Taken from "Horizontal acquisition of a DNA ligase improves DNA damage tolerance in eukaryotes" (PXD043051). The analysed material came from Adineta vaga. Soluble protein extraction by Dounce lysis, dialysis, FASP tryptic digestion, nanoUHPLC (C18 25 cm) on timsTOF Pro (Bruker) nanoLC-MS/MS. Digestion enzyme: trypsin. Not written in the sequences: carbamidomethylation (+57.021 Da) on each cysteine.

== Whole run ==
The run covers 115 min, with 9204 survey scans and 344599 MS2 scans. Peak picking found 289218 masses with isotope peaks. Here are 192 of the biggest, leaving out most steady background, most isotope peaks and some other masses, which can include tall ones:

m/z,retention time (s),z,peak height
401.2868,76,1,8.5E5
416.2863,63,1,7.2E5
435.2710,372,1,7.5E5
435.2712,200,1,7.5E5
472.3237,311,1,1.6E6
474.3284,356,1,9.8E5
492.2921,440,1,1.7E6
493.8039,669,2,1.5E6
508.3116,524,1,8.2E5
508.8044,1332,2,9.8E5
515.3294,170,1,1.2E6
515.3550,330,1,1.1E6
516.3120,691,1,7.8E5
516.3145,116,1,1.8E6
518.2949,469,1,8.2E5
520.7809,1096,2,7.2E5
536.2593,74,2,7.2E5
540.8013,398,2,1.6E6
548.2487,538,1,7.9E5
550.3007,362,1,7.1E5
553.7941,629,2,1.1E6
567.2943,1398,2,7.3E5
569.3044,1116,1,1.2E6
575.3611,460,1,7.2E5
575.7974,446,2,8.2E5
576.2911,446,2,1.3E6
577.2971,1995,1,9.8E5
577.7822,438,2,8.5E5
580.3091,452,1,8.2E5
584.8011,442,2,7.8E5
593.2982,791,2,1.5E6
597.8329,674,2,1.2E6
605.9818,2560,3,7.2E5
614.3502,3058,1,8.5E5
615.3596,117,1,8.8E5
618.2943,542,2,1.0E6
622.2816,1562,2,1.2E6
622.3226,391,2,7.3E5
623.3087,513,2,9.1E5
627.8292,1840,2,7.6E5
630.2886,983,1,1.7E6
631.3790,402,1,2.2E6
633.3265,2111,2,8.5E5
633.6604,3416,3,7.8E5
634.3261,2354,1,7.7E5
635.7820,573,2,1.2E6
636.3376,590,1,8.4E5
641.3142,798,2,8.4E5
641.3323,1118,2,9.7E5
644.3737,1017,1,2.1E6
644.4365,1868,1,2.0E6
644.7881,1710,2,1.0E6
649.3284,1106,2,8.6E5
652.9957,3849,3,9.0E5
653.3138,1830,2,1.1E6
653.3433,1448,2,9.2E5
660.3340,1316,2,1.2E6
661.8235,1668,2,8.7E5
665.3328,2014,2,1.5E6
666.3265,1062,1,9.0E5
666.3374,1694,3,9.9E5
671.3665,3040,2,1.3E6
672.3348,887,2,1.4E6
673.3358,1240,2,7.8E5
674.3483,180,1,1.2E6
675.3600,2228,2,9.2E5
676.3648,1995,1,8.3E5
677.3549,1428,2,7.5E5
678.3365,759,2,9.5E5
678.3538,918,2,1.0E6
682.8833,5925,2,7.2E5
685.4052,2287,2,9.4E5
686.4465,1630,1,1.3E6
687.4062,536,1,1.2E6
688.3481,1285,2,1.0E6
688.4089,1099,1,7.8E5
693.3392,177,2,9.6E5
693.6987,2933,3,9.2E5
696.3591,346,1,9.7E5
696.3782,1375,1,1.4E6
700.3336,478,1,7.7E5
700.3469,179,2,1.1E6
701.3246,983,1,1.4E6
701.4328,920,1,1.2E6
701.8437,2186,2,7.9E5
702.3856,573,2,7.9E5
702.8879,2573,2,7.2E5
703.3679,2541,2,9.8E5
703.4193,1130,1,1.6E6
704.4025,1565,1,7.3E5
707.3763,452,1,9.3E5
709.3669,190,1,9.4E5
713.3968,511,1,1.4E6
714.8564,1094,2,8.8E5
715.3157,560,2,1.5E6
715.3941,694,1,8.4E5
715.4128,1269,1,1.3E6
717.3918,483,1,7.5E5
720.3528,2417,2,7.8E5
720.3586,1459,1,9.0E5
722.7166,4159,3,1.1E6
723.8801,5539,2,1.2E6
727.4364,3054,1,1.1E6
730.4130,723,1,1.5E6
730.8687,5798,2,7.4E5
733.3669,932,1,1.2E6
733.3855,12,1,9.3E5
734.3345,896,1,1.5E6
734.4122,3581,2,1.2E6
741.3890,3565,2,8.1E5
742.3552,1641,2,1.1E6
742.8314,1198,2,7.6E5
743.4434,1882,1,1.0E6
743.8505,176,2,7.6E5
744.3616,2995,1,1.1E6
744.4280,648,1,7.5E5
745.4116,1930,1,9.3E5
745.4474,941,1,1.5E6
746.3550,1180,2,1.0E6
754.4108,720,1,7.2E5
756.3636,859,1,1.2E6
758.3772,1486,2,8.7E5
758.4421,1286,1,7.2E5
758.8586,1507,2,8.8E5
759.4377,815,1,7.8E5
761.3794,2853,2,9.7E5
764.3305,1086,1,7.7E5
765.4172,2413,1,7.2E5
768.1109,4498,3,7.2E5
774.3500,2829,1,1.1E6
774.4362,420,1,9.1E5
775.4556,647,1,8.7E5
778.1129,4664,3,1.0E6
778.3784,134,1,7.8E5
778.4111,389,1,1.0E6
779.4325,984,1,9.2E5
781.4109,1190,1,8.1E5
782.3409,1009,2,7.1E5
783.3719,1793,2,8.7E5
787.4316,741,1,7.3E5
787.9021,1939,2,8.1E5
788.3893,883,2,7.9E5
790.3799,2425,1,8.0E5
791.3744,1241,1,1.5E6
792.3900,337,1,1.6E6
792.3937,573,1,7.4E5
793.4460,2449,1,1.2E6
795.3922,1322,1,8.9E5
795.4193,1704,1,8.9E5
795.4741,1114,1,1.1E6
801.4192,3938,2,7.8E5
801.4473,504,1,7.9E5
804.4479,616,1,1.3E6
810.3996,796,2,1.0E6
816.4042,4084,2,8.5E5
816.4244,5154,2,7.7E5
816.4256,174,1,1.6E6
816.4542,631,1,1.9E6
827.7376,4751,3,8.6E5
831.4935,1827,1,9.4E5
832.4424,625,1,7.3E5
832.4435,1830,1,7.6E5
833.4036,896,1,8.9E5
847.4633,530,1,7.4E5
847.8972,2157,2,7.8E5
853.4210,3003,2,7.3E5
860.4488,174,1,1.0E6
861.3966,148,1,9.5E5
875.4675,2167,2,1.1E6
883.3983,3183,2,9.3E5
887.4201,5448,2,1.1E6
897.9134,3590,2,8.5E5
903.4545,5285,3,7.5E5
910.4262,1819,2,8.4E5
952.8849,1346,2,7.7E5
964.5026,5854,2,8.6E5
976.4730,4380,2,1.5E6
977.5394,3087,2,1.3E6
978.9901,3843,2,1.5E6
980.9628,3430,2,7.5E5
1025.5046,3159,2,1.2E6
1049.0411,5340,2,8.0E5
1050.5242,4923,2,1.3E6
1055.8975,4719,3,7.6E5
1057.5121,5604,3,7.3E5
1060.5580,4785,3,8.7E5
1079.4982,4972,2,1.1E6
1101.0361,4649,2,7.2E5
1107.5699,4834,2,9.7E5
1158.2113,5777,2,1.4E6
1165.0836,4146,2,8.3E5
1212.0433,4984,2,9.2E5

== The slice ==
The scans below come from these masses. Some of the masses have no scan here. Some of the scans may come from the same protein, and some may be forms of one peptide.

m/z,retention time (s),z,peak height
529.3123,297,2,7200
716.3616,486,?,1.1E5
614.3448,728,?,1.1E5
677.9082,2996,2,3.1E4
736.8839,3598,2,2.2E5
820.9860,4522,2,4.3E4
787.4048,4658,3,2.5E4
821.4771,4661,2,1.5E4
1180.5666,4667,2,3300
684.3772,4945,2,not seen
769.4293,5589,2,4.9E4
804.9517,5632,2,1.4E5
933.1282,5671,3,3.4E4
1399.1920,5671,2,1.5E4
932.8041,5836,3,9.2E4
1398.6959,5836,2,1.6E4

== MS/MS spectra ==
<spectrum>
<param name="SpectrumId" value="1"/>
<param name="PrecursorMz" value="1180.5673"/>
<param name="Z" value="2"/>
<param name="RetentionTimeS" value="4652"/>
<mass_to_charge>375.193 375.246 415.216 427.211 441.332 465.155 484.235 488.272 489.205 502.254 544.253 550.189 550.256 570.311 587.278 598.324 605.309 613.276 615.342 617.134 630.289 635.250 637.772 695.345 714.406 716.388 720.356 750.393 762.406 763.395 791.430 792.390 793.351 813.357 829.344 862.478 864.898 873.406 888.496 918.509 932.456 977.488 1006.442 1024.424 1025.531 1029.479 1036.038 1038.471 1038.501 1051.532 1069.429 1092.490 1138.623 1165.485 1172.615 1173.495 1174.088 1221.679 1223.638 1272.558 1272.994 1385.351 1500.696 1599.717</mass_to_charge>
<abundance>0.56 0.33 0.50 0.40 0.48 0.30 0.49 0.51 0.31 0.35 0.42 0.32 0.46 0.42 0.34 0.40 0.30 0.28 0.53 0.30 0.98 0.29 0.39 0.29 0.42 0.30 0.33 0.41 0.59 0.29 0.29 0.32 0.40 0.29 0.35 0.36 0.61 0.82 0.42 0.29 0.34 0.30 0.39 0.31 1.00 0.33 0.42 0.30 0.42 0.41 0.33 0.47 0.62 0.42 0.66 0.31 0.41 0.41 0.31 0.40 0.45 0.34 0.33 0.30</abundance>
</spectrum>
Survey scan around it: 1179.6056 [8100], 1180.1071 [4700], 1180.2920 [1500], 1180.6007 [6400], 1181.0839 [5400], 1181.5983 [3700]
Top candidate: SSDIVIFLGGIDQSVESEGHDR
Certainty: 0.90
Fragment ions:
y3: 427.211
y4: 484.235
b5: 502.254
y5: 613.276
b6: 615.342
b7: 762.406
y7: 829.344
y16-17^2: 864.898
y16^2: 873.406
y19^2: 1036.038

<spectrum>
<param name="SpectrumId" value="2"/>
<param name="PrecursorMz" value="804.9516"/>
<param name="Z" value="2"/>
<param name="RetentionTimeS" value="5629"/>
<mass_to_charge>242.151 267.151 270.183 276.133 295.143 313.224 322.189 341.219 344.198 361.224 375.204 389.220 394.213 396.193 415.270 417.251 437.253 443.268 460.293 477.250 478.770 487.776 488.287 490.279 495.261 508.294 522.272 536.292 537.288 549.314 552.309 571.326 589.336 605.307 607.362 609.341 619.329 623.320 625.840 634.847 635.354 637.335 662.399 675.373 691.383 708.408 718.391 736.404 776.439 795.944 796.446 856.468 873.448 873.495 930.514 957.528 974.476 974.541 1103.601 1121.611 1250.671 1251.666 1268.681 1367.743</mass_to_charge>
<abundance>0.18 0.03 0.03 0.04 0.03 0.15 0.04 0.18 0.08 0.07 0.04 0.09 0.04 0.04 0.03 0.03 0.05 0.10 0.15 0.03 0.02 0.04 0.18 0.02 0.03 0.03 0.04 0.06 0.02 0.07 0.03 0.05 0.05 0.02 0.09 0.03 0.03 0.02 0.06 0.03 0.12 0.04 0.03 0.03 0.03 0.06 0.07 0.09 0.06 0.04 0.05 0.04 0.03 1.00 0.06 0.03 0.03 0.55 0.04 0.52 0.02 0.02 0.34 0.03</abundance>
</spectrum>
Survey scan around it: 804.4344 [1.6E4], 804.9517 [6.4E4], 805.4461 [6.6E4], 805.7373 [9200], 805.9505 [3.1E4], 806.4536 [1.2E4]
Top candidate: AGLVFFTPNINIFR
Certainty: 0.99
Fragment ions:
b3: 242.151
internal-FF-28: 267.151
internal-GLV: 270.183
internal-FF: 295.143
a4: 313.224
y2: 322.189
b4: 341.219
internal-NIF: 375.204
internal-VFF: 394.213
internal-FFT: 396.193
internal-GLVF: 417.251
y7^2: 437.253
a5: 460.293
y8-18^2: 478.770
y8^2: 487.776
b5: 488.287
internal-VFFT: 495.261
y4: 549.314
y9-18^2: 552.309
a6: 607.362
y10-18^2: 625.840
y10^2: 634.847
b6: 635.354
y5: 662.399
y11-18^2: 675.373
a7: 708.408
b7-18: 718.391
b7: 736.404
y6: 776.439
precursor-18^2: 795.944
precursor-17^2: 796.446
y7-17: 856.468
y7: 873.495
y8-17: 957.528
y8: 974.541
y9-18: 1103.601
y9: 1121.611
y10-18: 1250.671
y10-17: 1251.666
y10: 1268.681
y11: 1367.743

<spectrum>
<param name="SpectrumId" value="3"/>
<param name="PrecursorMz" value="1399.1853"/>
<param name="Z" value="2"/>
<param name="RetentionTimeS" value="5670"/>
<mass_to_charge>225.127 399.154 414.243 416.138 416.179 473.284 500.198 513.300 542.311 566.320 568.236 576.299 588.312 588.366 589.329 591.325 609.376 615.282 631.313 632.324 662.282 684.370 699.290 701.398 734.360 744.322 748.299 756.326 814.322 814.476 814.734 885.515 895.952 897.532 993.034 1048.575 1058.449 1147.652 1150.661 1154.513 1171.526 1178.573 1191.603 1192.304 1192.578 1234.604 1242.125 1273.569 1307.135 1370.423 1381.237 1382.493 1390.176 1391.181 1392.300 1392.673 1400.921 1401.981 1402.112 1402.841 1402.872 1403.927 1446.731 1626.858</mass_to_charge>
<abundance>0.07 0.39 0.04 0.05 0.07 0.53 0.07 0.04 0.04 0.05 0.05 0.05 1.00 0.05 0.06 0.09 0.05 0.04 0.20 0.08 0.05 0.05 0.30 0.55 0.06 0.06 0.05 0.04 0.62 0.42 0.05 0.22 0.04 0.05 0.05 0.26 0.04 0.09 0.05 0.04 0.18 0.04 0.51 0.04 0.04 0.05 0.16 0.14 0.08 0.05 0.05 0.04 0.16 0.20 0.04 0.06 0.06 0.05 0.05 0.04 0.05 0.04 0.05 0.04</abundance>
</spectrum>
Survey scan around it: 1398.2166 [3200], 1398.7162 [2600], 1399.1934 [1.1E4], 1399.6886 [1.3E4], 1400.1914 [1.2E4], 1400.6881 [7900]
Top candidate: GQETPGEDPFLTSQYVYALIN[Deamidated]GLQR
Certainty: 0.99
Fragment ions:
b4-17: 399.154
b4: 416.179
y4: 473.284
y5: 588.312
y6-17: 684.370
b7: 699.290
y6: 701.398
b8: 814.322
y7: 814.476
y8: 885.515
y9: 1048.575
b10: 1058.449
y10: 1147.652
b11-17: 1154.513
b11: 1171.526
y21^2: 1191.603
y22^2: 1242.125
precursor-18^2: 1390.176
y14: 1626.858

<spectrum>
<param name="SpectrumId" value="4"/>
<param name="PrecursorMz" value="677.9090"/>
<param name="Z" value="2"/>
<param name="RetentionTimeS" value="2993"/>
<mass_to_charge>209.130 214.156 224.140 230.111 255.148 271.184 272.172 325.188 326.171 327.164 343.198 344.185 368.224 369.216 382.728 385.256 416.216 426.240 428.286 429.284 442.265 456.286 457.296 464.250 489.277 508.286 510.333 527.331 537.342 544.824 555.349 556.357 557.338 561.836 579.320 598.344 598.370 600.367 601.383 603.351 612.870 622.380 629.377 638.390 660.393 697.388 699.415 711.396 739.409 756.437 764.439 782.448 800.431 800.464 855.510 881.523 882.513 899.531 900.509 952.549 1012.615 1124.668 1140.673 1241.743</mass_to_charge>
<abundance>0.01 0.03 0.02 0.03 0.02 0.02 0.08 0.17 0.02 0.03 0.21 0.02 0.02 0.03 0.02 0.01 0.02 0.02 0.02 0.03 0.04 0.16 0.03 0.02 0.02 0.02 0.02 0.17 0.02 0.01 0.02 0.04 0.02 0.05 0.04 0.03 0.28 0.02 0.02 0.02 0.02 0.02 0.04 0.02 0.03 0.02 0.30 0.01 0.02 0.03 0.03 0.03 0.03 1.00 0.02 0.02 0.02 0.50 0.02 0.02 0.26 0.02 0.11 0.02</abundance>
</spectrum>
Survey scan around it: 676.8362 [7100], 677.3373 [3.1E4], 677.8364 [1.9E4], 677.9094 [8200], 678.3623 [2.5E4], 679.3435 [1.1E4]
Top candidate: ITQLVTTAAAIPR
Certainty: 0.99
Fragment ions:
y2-17: 255.148
y2: 272.172
b3-18: 325.188
b3-17: 326.171
b3: 343.198
y3: 385.256
a4: 428.286
internal-TQLV: 442.265
b4: 456.286
y5: 527.331
b5-18: 537.342
b5: 555.349
y11-18^2: 561.836
y6: 598.370
b6-18: 638.390
y7: 699.415
y8-18: 782.448
y8: 800.464
y9-17: 882.513
b9: 899.531
b10-18: 952.549
y10: 1012.615
y11: 1140.673

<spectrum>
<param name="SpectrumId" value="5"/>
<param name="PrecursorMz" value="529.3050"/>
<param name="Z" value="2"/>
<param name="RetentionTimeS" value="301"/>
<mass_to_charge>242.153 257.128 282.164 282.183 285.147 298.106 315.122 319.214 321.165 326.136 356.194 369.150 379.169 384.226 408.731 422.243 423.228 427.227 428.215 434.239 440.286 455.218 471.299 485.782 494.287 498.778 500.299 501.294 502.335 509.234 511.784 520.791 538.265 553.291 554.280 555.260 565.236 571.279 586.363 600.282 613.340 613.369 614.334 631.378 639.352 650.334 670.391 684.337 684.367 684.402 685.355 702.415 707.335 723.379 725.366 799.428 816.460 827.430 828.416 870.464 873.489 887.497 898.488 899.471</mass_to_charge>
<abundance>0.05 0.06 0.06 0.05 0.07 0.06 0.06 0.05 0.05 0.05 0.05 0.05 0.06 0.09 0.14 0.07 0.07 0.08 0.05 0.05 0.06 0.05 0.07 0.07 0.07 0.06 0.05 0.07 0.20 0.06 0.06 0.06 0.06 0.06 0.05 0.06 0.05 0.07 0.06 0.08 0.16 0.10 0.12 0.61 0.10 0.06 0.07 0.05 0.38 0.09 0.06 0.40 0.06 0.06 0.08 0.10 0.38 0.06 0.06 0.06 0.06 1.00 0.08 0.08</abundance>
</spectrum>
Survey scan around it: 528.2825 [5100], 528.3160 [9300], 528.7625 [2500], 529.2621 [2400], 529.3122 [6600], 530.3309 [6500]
Top candidate: LQNALNKEK
Certainty: 0.45
Also possible: LGANAIVGSQK (0.05)
Fragment ions (first sequence):
b2: 242.153
b3: 356.194
y7^2: 408.731
b4: 427.227
precursor-17^2: 520.791
y5-18: 613.369
y5: 631.378
y6-18: 684.402
y6: 702.415
y7-17: 799.428
y7: 816.460

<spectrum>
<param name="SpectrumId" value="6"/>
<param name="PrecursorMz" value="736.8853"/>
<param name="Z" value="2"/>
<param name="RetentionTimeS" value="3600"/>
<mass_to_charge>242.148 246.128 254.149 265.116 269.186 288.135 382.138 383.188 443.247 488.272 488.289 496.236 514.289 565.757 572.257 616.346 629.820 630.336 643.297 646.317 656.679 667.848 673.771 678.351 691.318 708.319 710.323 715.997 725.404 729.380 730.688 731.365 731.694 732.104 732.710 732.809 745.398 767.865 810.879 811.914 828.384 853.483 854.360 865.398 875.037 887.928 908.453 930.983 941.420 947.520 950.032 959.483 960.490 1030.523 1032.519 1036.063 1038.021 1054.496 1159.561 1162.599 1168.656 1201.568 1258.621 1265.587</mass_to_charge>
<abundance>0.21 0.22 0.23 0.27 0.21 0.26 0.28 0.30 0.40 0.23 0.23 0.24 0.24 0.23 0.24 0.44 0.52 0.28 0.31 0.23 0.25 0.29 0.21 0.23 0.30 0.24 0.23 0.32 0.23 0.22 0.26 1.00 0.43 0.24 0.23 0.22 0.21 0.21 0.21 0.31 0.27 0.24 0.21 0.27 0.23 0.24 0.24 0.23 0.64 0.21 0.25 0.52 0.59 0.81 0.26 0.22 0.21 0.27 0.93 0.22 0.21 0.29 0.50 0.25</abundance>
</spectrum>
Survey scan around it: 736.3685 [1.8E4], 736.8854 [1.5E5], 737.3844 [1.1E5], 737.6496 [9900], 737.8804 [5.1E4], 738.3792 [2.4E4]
Top candidate: TIVEADIDQALQ[Deamidated]R
Certainty: 0.85
Also possible: TIVEADIDQ[Deamidated]ALQR (0.10)
Fragment ions (first sequence):
b4: 443.247
y4: 488.289
b5: 514.289
y5: 616.346
y11^2: 629.820
y6: 731.365
y8: 959.483
y8+i: 960.490
y9: 1030.523
y10: 1159.561
y11: 1258.621

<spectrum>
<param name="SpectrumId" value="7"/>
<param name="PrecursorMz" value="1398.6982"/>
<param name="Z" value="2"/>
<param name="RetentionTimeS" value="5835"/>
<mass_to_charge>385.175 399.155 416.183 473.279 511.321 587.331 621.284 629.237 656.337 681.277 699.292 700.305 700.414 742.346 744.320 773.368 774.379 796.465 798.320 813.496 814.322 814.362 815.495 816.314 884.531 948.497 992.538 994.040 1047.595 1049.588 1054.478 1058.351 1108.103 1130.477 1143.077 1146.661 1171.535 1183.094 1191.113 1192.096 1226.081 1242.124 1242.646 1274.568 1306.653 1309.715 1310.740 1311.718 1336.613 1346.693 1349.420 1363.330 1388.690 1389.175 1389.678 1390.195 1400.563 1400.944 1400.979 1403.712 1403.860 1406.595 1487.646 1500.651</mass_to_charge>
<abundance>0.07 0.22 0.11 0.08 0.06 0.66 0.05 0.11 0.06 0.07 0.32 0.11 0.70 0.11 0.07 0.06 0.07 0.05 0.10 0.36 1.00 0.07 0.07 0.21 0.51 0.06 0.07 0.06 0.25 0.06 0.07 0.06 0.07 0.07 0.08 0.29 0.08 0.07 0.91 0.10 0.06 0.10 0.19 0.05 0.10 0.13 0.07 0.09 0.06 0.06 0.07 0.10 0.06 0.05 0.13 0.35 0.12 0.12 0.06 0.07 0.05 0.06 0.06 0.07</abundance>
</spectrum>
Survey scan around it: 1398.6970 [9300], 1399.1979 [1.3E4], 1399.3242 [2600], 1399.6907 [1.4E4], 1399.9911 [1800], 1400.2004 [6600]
Compared with scan 3, the neutral mass is about 0.97 Da lighter. Shared peaks include scan 3's b4, b7, b8, b11 and y4. Moved by the same mass: that scan's y5 to 587.331, y6 to 700.414, y7 to 813.496, y8 to 884.531, y9 to 1047.595.
Top candidate: GQETPGEDPFLTSQYVYALINGLQR
Certainty: 0.99
Fragment ions:
internal-ETPG: 385.175
b4-17: 399.155
b4: 416.183
y4: 473.279
y5: 587.331
b7-18: 681.277
b7: 699.292
y6: 700.414
y7-17: 796.465
y7: 813.496
b8: 814.322
y8: 884.531
y9: 1047.595
y10: 1146.661
b11: 1171.535
y21^2: 1191.113
y11: 1309.715
precursor-18^2: 1389.678
precursor-17^2: 1390.195
b14: 1487.646

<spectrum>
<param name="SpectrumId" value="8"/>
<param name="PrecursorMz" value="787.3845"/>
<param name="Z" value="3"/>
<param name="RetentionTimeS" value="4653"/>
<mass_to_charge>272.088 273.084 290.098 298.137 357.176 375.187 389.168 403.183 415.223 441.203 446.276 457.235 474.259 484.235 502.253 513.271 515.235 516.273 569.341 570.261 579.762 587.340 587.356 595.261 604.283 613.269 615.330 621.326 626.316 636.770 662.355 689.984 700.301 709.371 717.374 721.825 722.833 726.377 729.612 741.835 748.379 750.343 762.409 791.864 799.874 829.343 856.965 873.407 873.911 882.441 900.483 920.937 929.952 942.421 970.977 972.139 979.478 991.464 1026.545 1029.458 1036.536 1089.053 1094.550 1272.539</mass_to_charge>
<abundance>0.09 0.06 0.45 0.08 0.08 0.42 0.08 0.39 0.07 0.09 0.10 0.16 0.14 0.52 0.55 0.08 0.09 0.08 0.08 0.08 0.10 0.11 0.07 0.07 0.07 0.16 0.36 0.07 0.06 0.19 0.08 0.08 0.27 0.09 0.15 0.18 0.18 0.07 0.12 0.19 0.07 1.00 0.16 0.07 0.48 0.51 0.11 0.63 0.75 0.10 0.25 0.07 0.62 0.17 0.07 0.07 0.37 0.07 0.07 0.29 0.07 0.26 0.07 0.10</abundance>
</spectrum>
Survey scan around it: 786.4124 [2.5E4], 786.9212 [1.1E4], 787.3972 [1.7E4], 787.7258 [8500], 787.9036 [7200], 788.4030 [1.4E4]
Same neutral mass as scan 1, in a different charge state and at about the same time. Shared peaks include scan 1's b5, b6, b7, y5, y7 and y16^2.
Top candidate: SSDIVIFLGGIDQSVESEGHDR
Certainty: 0.90
Fragment ions:
b3-18: 272.088
b3: 290.098
internal-IDQ: 357.176
a4: 375.187
b4: 403.183
a5: 474.259
b5: 502.253
a6: 587.340
y5-18: 595.261
y5: 613.269
b6: 615.330
y6: 700.301
b7: 762.409
y15^2: 799.874
y7: 829.343
y16^2: 873.407
y16^2+i: 873.911
y17-18^2: 920.937
y17^2: 929.952
y18-17^2: 970.977
y18^2: 979.478

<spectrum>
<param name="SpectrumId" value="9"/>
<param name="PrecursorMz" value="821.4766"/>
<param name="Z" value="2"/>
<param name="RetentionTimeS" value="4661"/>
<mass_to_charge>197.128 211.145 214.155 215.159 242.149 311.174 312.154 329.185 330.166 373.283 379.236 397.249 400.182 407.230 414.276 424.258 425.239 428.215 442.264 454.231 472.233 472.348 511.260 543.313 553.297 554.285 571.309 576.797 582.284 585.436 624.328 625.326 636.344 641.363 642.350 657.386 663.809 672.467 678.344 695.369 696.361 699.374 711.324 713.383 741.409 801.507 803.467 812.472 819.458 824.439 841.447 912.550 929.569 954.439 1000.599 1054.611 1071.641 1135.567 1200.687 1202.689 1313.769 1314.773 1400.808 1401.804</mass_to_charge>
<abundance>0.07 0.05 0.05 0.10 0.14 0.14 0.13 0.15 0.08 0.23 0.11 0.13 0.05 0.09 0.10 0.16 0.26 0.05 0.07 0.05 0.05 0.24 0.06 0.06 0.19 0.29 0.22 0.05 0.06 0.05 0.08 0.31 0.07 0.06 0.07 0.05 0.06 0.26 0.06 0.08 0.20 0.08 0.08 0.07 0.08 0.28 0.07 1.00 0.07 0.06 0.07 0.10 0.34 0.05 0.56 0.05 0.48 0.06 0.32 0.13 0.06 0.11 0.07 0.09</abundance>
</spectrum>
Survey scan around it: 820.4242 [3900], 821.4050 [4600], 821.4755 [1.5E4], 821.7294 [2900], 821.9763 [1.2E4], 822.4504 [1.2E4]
Top candidate: QLSLEAAQQ[Deamidated]SIVLLK
Certainty: 0.99
Fragment ions:
a2: 214.155
b2: 242.149
b3-18: 311.174
b3-17: 312.154
b3: 329.185
internal-SLE: 330.166
y3: 373.283
internal-EAAQ: 400.182
b4-18: 424.258
b4-17: 425.239
b4: 442.264
y4: 472.348
a5: 543.313
b5-18: 553.297
b5-17: 554.285
b5: 571.309
y5: 585.436
b6-18: 624.328
b6-17: 625.326
b6: 642.350
y12^2: 657.386
y6: 672.467
b7-18: 695.369
b7-17: 696.361
b7: 713.383
y7: 801.507
precursor-18^2: 812.472
b8: 841.447
y8-17: 912.550
y8: 929.569
y9: 1000.599
y10-17: 1054.611
y10: 1071.641
y11: 1200.687
y12: 1313.769
y13: 1400.808
y13+i: 1401.804

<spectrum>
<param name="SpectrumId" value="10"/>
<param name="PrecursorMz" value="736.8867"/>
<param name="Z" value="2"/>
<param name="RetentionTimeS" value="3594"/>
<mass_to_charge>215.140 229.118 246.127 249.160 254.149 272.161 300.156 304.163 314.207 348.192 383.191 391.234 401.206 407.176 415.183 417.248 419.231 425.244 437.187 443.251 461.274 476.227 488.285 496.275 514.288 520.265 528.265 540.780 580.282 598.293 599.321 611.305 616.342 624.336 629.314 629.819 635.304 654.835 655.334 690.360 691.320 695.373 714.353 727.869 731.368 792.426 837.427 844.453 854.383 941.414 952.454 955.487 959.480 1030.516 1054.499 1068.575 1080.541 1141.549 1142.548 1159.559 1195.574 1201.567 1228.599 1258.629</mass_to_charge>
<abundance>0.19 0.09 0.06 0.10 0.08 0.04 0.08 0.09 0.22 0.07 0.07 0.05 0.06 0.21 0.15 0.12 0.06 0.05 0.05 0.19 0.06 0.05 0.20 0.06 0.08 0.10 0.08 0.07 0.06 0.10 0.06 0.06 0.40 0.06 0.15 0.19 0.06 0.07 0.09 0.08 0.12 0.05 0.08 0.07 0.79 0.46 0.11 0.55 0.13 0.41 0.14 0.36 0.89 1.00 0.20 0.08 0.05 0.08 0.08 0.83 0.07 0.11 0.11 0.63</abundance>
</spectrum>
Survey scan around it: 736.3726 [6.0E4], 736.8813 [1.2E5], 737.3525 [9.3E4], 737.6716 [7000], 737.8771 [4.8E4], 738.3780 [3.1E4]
Same precursor as scan 6 and at about the same time. Recurring here: that scan's y4, y5, y6, y8, y9, y10, y11 and y11^2.
Top candidate: TIVEADIDQALQ[Deamidated]R
Certainty: 0.99
Fragment ions:
b2: 215.140
internal-VE: 229.118
internal-VEA: 300.156
y2: 304.163
b3: 314.207
internal-VEAD: 415.183
y3: 417.248
b4-18: 425.244
b4: 443.251
y4: 488.285
b5-18: 496.275
b5: 514.288
y10^2: 580.282
y5-17: 599.321
b6-18: 611.305
y5: 616.342
b6: 629.314
y11^2: 629.819
y6: 731.368
y7: 844.453
y8: 959.480
y9: 1030.516
y10-18: 1141.549
y10-18+i: 1142.548
y10: 1159.559
y11: 1258.629

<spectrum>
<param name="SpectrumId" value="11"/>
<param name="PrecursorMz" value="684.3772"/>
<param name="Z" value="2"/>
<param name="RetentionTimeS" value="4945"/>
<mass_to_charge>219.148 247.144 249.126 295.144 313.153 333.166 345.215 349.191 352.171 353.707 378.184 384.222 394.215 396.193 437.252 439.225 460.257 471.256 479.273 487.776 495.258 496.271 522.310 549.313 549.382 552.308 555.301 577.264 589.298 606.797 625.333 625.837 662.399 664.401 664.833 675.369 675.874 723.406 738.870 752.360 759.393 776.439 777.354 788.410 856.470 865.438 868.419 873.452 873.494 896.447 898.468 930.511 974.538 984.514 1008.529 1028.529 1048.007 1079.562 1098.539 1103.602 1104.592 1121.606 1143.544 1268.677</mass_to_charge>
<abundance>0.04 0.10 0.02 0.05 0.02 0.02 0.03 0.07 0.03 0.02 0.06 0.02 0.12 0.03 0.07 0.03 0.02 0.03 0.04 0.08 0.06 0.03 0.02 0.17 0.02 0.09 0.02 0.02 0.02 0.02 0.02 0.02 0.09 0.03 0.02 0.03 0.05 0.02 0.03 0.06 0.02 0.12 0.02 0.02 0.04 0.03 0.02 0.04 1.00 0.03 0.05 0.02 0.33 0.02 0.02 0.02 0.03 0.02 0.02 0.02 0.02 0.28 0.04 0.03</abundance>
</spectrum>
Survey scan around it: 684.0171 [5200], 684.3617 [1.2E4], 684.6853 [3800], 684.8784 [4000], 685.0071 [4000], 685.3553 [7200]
Relative to scan 2, the neutral mass is about 241.15 Da lighter. Shared peaks include that scan's y5, y6, y7, y7^2, y8, y8^2, y9 and y10. Shifted by that mass: scan 2's b5 to 247.144 (b2 here), b6 to 394.215 (b3 here), b7 to 495.258 (b4 here).
Top candidate: VFFTPNINIFR
Certainty: 0.99
Fragment ions:
a2: 219.148
b2: 247.144
internal-FF: 295.144
internal-TPN: 313.153
internal-FFT-18: 378.184
b3: 394.215
internal-FFT: 396.193
y7^2: 437.252
y8^2: 487.776
b4: 495.258
y4: 549.313
y9-18^2: 552.308
y10-18^2: 625.837
y5: 662.399
precursor-18^2: 675.369
y6: 776.439
y7-17: 856.470
y7: 873.494
y8: 974.538
y9-18: 1103.602
y9-17: 1104.592
y9: 1121.606
y10: 1268.677

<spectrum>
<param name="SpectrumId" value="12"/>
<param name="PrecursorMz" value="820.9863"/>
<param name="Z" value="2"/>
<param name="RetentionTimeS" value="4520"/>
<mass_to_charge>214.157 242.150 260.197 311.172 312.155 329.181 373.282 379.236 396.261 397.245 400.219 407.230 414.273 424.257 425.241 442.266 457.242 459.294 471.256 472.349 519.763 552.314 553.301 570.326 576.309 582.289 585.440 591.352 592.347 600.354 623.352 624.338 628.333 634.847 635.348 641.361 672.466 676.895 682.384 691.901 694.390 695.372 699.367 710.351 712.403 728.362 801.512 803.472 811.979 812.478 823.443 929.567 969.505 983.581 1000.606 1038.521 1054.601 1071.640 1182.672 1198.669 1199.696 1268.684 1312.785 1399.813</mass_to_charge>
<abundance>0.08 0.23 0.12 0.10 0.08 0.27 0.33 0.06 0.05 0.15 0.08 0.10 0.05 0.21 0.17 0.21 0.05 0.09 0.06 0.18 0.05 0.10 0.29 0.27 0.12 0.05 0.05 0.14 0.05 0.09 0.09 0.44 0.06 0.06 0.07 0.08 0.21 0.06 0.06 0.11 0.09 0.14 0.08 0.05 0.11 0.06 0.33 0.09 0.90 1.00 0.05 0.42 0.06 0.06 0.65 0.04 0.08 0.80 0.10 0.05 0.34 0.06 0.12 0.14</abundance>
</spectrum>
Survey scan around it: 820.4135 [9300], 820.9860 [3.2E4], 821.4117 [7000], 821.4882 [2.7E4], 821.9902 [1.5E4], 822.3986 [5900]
Relative to scan 9, this peptide measures about 0.98 Da lighter. Shared peaks include scan 9's b2, b3, b4, y3, y4, y5 and y6. Moved by the same mass: scan 9's y11 to 1199.696, y12 to 1312.785, y13 to 1399.813.
Top candidate: QLSLEAAQQSIVLLK
Certainty: 0.99
Fragment ions:
a2: 214.157
b2: 242.150
y2: 260.197
b3-18: 311.172
b3-17: 312.155
b3: 329.181
y3: 373.282
a4: 414.273
b4-18: 424.257
b4-17: 425.241
b4: 442.266
internal-QQSI: 457.242
y4: 472.349
b5-18: 553.301
y5: 585.440
y11-18^2: 591.352
y11^2: 600.354
b6-18: 624.338
y6: 672.466
y13-17^2: 691.901
b7-18: 695.372
precursor-18^2: 811.979
precursor-17^2: 812.478
b9: 969.505
b10-18: 1038.521
y11-17: 1182.672
y11: 1199.696
b12: 1268.684
y12: 1312.785
y13: 1399.813

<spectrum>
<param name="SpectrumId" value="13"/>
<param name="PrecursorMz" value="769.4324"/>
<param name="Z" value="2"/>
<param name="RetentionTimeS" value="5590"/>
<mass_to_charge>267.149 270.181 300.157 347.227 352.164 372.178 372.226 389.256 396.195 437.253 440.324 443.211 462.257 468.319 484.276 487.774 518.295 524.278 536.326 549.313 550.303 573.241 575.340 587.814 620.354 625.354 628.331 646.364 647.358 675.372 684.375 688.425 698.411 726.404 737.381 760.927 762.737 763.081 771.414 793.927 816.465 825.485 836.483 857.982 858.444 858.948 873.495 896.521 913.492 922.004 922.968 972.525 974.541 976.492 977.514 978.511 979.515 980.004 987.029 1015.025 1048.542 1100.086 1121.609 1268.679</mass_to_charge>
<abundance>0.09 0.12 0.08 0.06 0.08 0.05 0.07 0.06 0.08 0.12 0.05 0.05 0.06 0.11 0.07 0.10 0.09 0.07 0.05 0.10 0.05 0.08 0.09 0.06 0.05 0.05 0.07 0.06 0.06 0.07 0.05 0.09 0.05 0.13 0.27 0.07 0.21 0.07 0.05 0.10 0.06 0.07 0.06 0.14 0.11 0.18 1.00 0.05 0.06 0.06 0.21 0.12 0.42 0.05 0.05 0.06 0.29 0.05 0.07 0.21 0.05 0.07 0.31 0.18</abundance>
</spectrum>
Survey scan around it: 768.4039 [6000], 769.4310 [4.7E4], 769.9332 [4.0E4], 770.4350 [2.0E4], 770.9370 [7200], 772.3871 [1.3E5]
Compared with scan 2, this peptide measures about 71.04 Da lighter. Shared peaks include scan 2's y4, y7, y7^2, y8, y8^2, y9 and y10. Moved by the same mass: that scan's b4 to 270.181 (b3 here).
Top candidate: GLVFFTPNINIFR
Certainty: 0.99
Fragment ions:
b3: 270.181
y7^2: 437.253
y8^2: 487.774
y4: 549.313
b6-18: 647.358
y11-18^2: 675.372
y11^2: 684.375
b8-18: 858.444
y7: 873.495
b9-17: 972.525
y8: 974.541
y9: 1121.609
y10: 1268.679

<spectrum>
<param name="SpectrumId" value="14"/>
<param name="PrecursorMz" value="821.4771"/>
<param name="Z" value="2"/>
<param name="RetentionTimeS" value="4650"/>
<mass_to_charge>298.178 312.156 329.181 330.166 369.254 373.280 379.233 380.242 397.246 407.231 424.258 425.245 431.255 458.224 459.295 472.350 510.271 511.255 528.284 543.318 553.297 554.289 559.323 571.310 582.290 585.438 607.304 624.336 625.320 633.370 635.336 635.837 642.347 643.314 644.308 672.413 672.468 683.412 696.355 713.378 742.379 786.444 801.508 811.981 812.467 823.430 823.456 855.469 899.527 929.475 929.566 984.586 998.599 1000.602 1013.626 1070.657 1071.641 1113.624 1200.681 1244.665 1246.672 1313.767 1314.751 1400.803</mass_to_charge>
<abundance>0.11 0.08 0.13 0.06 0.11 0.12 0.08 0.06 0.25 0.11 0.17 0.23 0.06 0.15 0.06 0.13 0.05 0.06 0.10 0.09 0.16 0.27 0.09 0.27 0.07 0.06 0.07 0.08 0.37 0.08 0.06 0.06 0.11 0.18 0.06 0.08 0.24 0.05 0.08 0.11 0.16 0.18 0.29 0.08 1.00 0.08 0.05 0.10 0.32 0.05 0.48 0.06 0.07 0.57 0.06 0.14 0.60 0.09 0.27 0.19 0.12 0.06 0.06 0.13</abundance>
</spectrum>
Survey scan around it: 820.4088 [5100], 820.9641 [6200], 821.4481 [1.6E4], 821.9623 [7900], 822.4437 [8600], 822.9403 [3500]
Same precursor as scan 9 and at about the same time. Shared peaks include that scan's y6, y7, y8, y9, y10, y11, y12 and y13.
Top candidate: QLSLEAAQQ[Deamidated]SIVLLK
Certainty: 0.99
Fragment ions:
b3-17: 312.156
b3: 329.181
internal-SLE: 330.166
y3: 373.280
b4-18: 424.258
b4-17: 425.245
internal-QQ[Deamidated]SI: 458.224
y4: 472.350
a5: 543.318
b5-18: 553.297
b5-17: 554.289
b5: 571.310
y5: 585.438
b6-18: 624.336
b6-17: 625.320
b6: 642.347
y6: 672.468
b7-17: 696.355
b7: 713.378
y7: 801.508
precursor-18^2: 812.467
b8-18: 823.430
y8: 929.566
y9: 1000.602
y10: 1071.641
y11: 1200.681
y12: 1313.767
y13: 1400.803

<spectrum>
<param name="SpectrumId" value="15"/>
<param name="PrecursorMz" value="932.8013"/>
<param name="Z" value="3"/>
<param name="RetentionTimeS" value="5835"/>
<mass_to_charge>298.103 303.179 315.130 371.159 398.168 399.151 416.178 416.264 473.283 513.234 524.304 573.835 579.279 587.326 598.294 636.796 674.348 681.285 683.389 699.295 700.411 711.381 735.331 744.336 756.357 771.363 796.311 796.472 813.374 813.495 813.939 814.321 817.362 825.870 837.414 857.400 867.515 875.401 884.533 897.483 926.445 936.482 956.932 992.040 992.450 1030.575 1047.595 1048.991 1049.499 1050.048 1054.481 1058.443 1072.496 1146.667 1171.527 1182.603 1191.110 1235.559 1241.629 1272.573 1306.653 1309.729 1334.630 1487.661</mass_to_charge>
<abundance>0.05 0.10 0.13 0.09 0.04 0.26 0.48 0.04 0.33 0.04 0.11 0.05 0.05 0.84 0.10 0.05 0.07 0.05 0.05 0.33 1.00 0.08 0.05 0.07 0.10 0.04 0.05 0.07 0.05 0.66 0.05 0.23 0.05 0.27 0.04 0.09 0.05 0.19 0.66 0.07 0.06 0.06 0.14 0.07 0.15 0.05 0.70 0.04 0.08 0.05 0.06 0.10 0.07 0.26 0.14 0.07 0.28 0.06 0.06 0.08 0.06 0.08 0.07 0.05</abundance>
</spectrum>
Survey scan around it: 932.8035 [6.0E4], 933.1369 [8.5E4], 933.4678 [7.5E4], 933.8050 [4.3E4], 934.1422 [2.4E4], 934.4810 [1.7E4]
The same neutral mass as scan 7, in a different charge state and at about the same time. The peaks in common include scan 7's y5, y6, y7, y8, y9, y10, y11 and y21^2.
Top candidate: GQETPGEDPFLTSQYVYALINGLQR
Certainty: 0.99
Fragment ions:
b3-17: 298.103
y2: 303.179
b3: 315.130
b4-18: 398.168
b4-17: 399.151
b4: 416.178
y3: 416.264
y4: 473.283
b5: 513.234
y9^2: 524.304
y10^2: 573.835
y5: 587.326
internal-PFLTSQ: 674.348
b7-18: 681.285
y6-17: 683.389
b7: 699.295
y6: 700.411
b8-18: 796.311
y7-17: 796.472
y7: 813.495
b8: 814.321
y8: 884.533
y17^2: 992.040
y9-17: 1030.575
y9: 1047.595
b10: 1058.443
y10: 1146.667
b11: 1171.527
y21-17^2: 1182.603
y21^2: 1191.110
y22^2: 1241.629
b12: 1272.573
y11: 1309.729
b14: 1487.661

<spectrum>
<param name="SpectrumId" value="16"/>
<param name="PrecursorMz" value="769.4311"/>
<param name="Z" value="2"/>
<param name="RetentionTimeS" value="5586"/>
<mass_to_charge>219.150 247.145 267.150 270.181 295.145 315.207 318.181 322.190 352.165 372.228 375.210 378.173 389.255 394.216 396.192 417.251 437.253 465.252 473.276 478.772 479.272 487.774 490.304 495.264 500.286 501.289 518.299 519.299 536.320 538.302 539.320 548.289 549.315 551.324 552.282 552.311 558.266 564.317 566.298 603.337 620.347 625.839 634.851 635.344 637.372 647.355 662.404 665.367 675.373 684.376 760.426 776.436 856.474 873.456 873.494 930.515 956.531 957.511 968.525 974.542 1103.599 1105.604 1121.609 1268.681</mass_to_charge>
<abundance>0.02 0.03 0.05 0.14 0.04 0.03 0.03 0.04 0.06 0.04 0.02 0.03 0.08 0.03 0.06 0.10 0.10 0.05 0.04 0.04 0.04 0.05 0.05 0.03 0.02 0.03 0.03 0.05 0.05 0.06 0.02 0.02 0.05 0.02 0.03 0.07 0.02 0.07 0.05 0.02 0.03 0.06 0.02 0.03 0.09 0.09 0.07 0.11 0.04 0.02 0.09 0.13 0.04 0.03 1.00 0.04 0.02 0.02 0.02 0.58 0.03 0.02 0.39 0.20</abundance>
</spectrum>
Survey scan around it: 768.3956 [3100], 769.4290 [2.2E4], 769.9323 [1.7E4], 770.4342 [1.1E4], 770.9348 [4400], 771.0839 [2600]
Same precursor as scan 13 and at about the same time. Recurring here: scan 13's y4, y7, y7^2, y8, y8^2, y9, y10 and y11^2.
Top candidate: GLVFFTPNINIFR
Certainty: 0.99
Fragment ions:
internal-VF-28: 219.150
internal-VF: 247.145
internal-FF-28: 267.150
b3: 270.181
internal-FF: 295.145
y2: 322.190
a4: 389.255
internal-VFF: 394.216
internal-FFT: 396.192
b4: 417.251
y7^2: 437.253
y8-18^2: 478.772
y8-18^2+i: 479.272
y8^2: 487.774
internal-VFFT: 495.264
a5: 536.320
y4: 549.315
y9-18^2: 552.311
b5: 564.317
y10-18^2: 625.839
y10^2: 634.851
a6: 637.372
b6-18: 647.355
y5: 662.404
b6: 665.367
y11-18^2: 675.373
y11^2: 684.376
precursor-18^2: 760.426
y6: 776.436
y7-17: 856.474
y7: 873.494
y8-18: 956.531
y8-17: 957.511
y8: 974.542
b10: 1103.599
y9: 1121.609
y10: 1268.681

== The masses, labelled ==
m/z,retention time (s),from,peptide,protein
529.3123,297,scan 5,LQNALNKEK (only a guess),-
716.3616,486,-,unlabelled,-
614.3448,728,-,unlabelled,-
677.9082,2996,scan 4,ITQLVTTAAAIPR,Fibronectin type III-like domain-containing protein (A0A813V7H8)
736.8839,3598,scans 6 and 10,TIVEADIDQALQ[Deamidated]R,a variant or close relative of Fibronectin type III-like domain-containing protein (A0A813V7H8)
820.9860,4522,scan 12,QLSLEAAQQSIVLLK,a variant or close relative of Fibronectin type III-like domain-containing protein (A0A813V7H8)
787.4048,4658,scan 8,SSDIVIFLGGIDQSVESEGHDR,a variant or close relative of Fibronectin type III-like domain-containing protein (A0A813V7H8)
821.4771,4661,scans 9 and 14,QLSLEAAQQ[Deamidated]SIVLLK,a variant or close relative of Fibronectin type III-like domain-containing protein (A0A813V7H8)
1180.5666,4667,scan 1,SSDIVIFLGGIDQSVESEGHDR,a variant or close relative of Fibronectin type III-like domain-containing protein (A0A813V7H8)
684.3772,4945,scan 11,VFFTPNINIFR,Fibronectin type III-like domain-containing protein (A0A813V7H8)
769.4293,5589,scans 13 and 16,GLVFFTPNINIFR,Fibronectin type III-like domain-containing protein (A0A813V7H8)
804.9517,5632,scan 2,AGLVFFTPNINIFR,Fibronectin type III-like domain-containing protein (A0A813V7H8)
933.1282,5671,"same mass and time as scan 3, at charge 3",GQETPGEDPFLTSQYVYALIN[Deamidated]GLQR,Fibronectin type III-like domain-containing protein (A0A813V7H8)
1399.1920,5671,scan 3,GQETPGEDPFLTSQYVYALIN[Deamidated]GLQR,Fibronectin type III-like domain-containing protein (A0A813V7H8)
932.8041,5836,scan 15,GQETPGEDPFLTSQYVYALINGLQR,Fibronectin type III-like domain-containing protein (A0A813V7H8)
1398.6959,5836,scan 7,GQETPGEDPFLTSQYVYALINGLQR,Fibronectin type III-like domain-containing protein (A0A813V7H8)

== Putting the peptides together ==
- Scans 1, 2, 3, 4, 6, 7, 8, 9, 10, 11, 12, 13, 14, 15 and 16: 8 peptides of Fibronectin type III-like domain-containing protein (XAT740_LOCUS4974, A0A813V7H8, Adineta ricciae) or of its close relatives.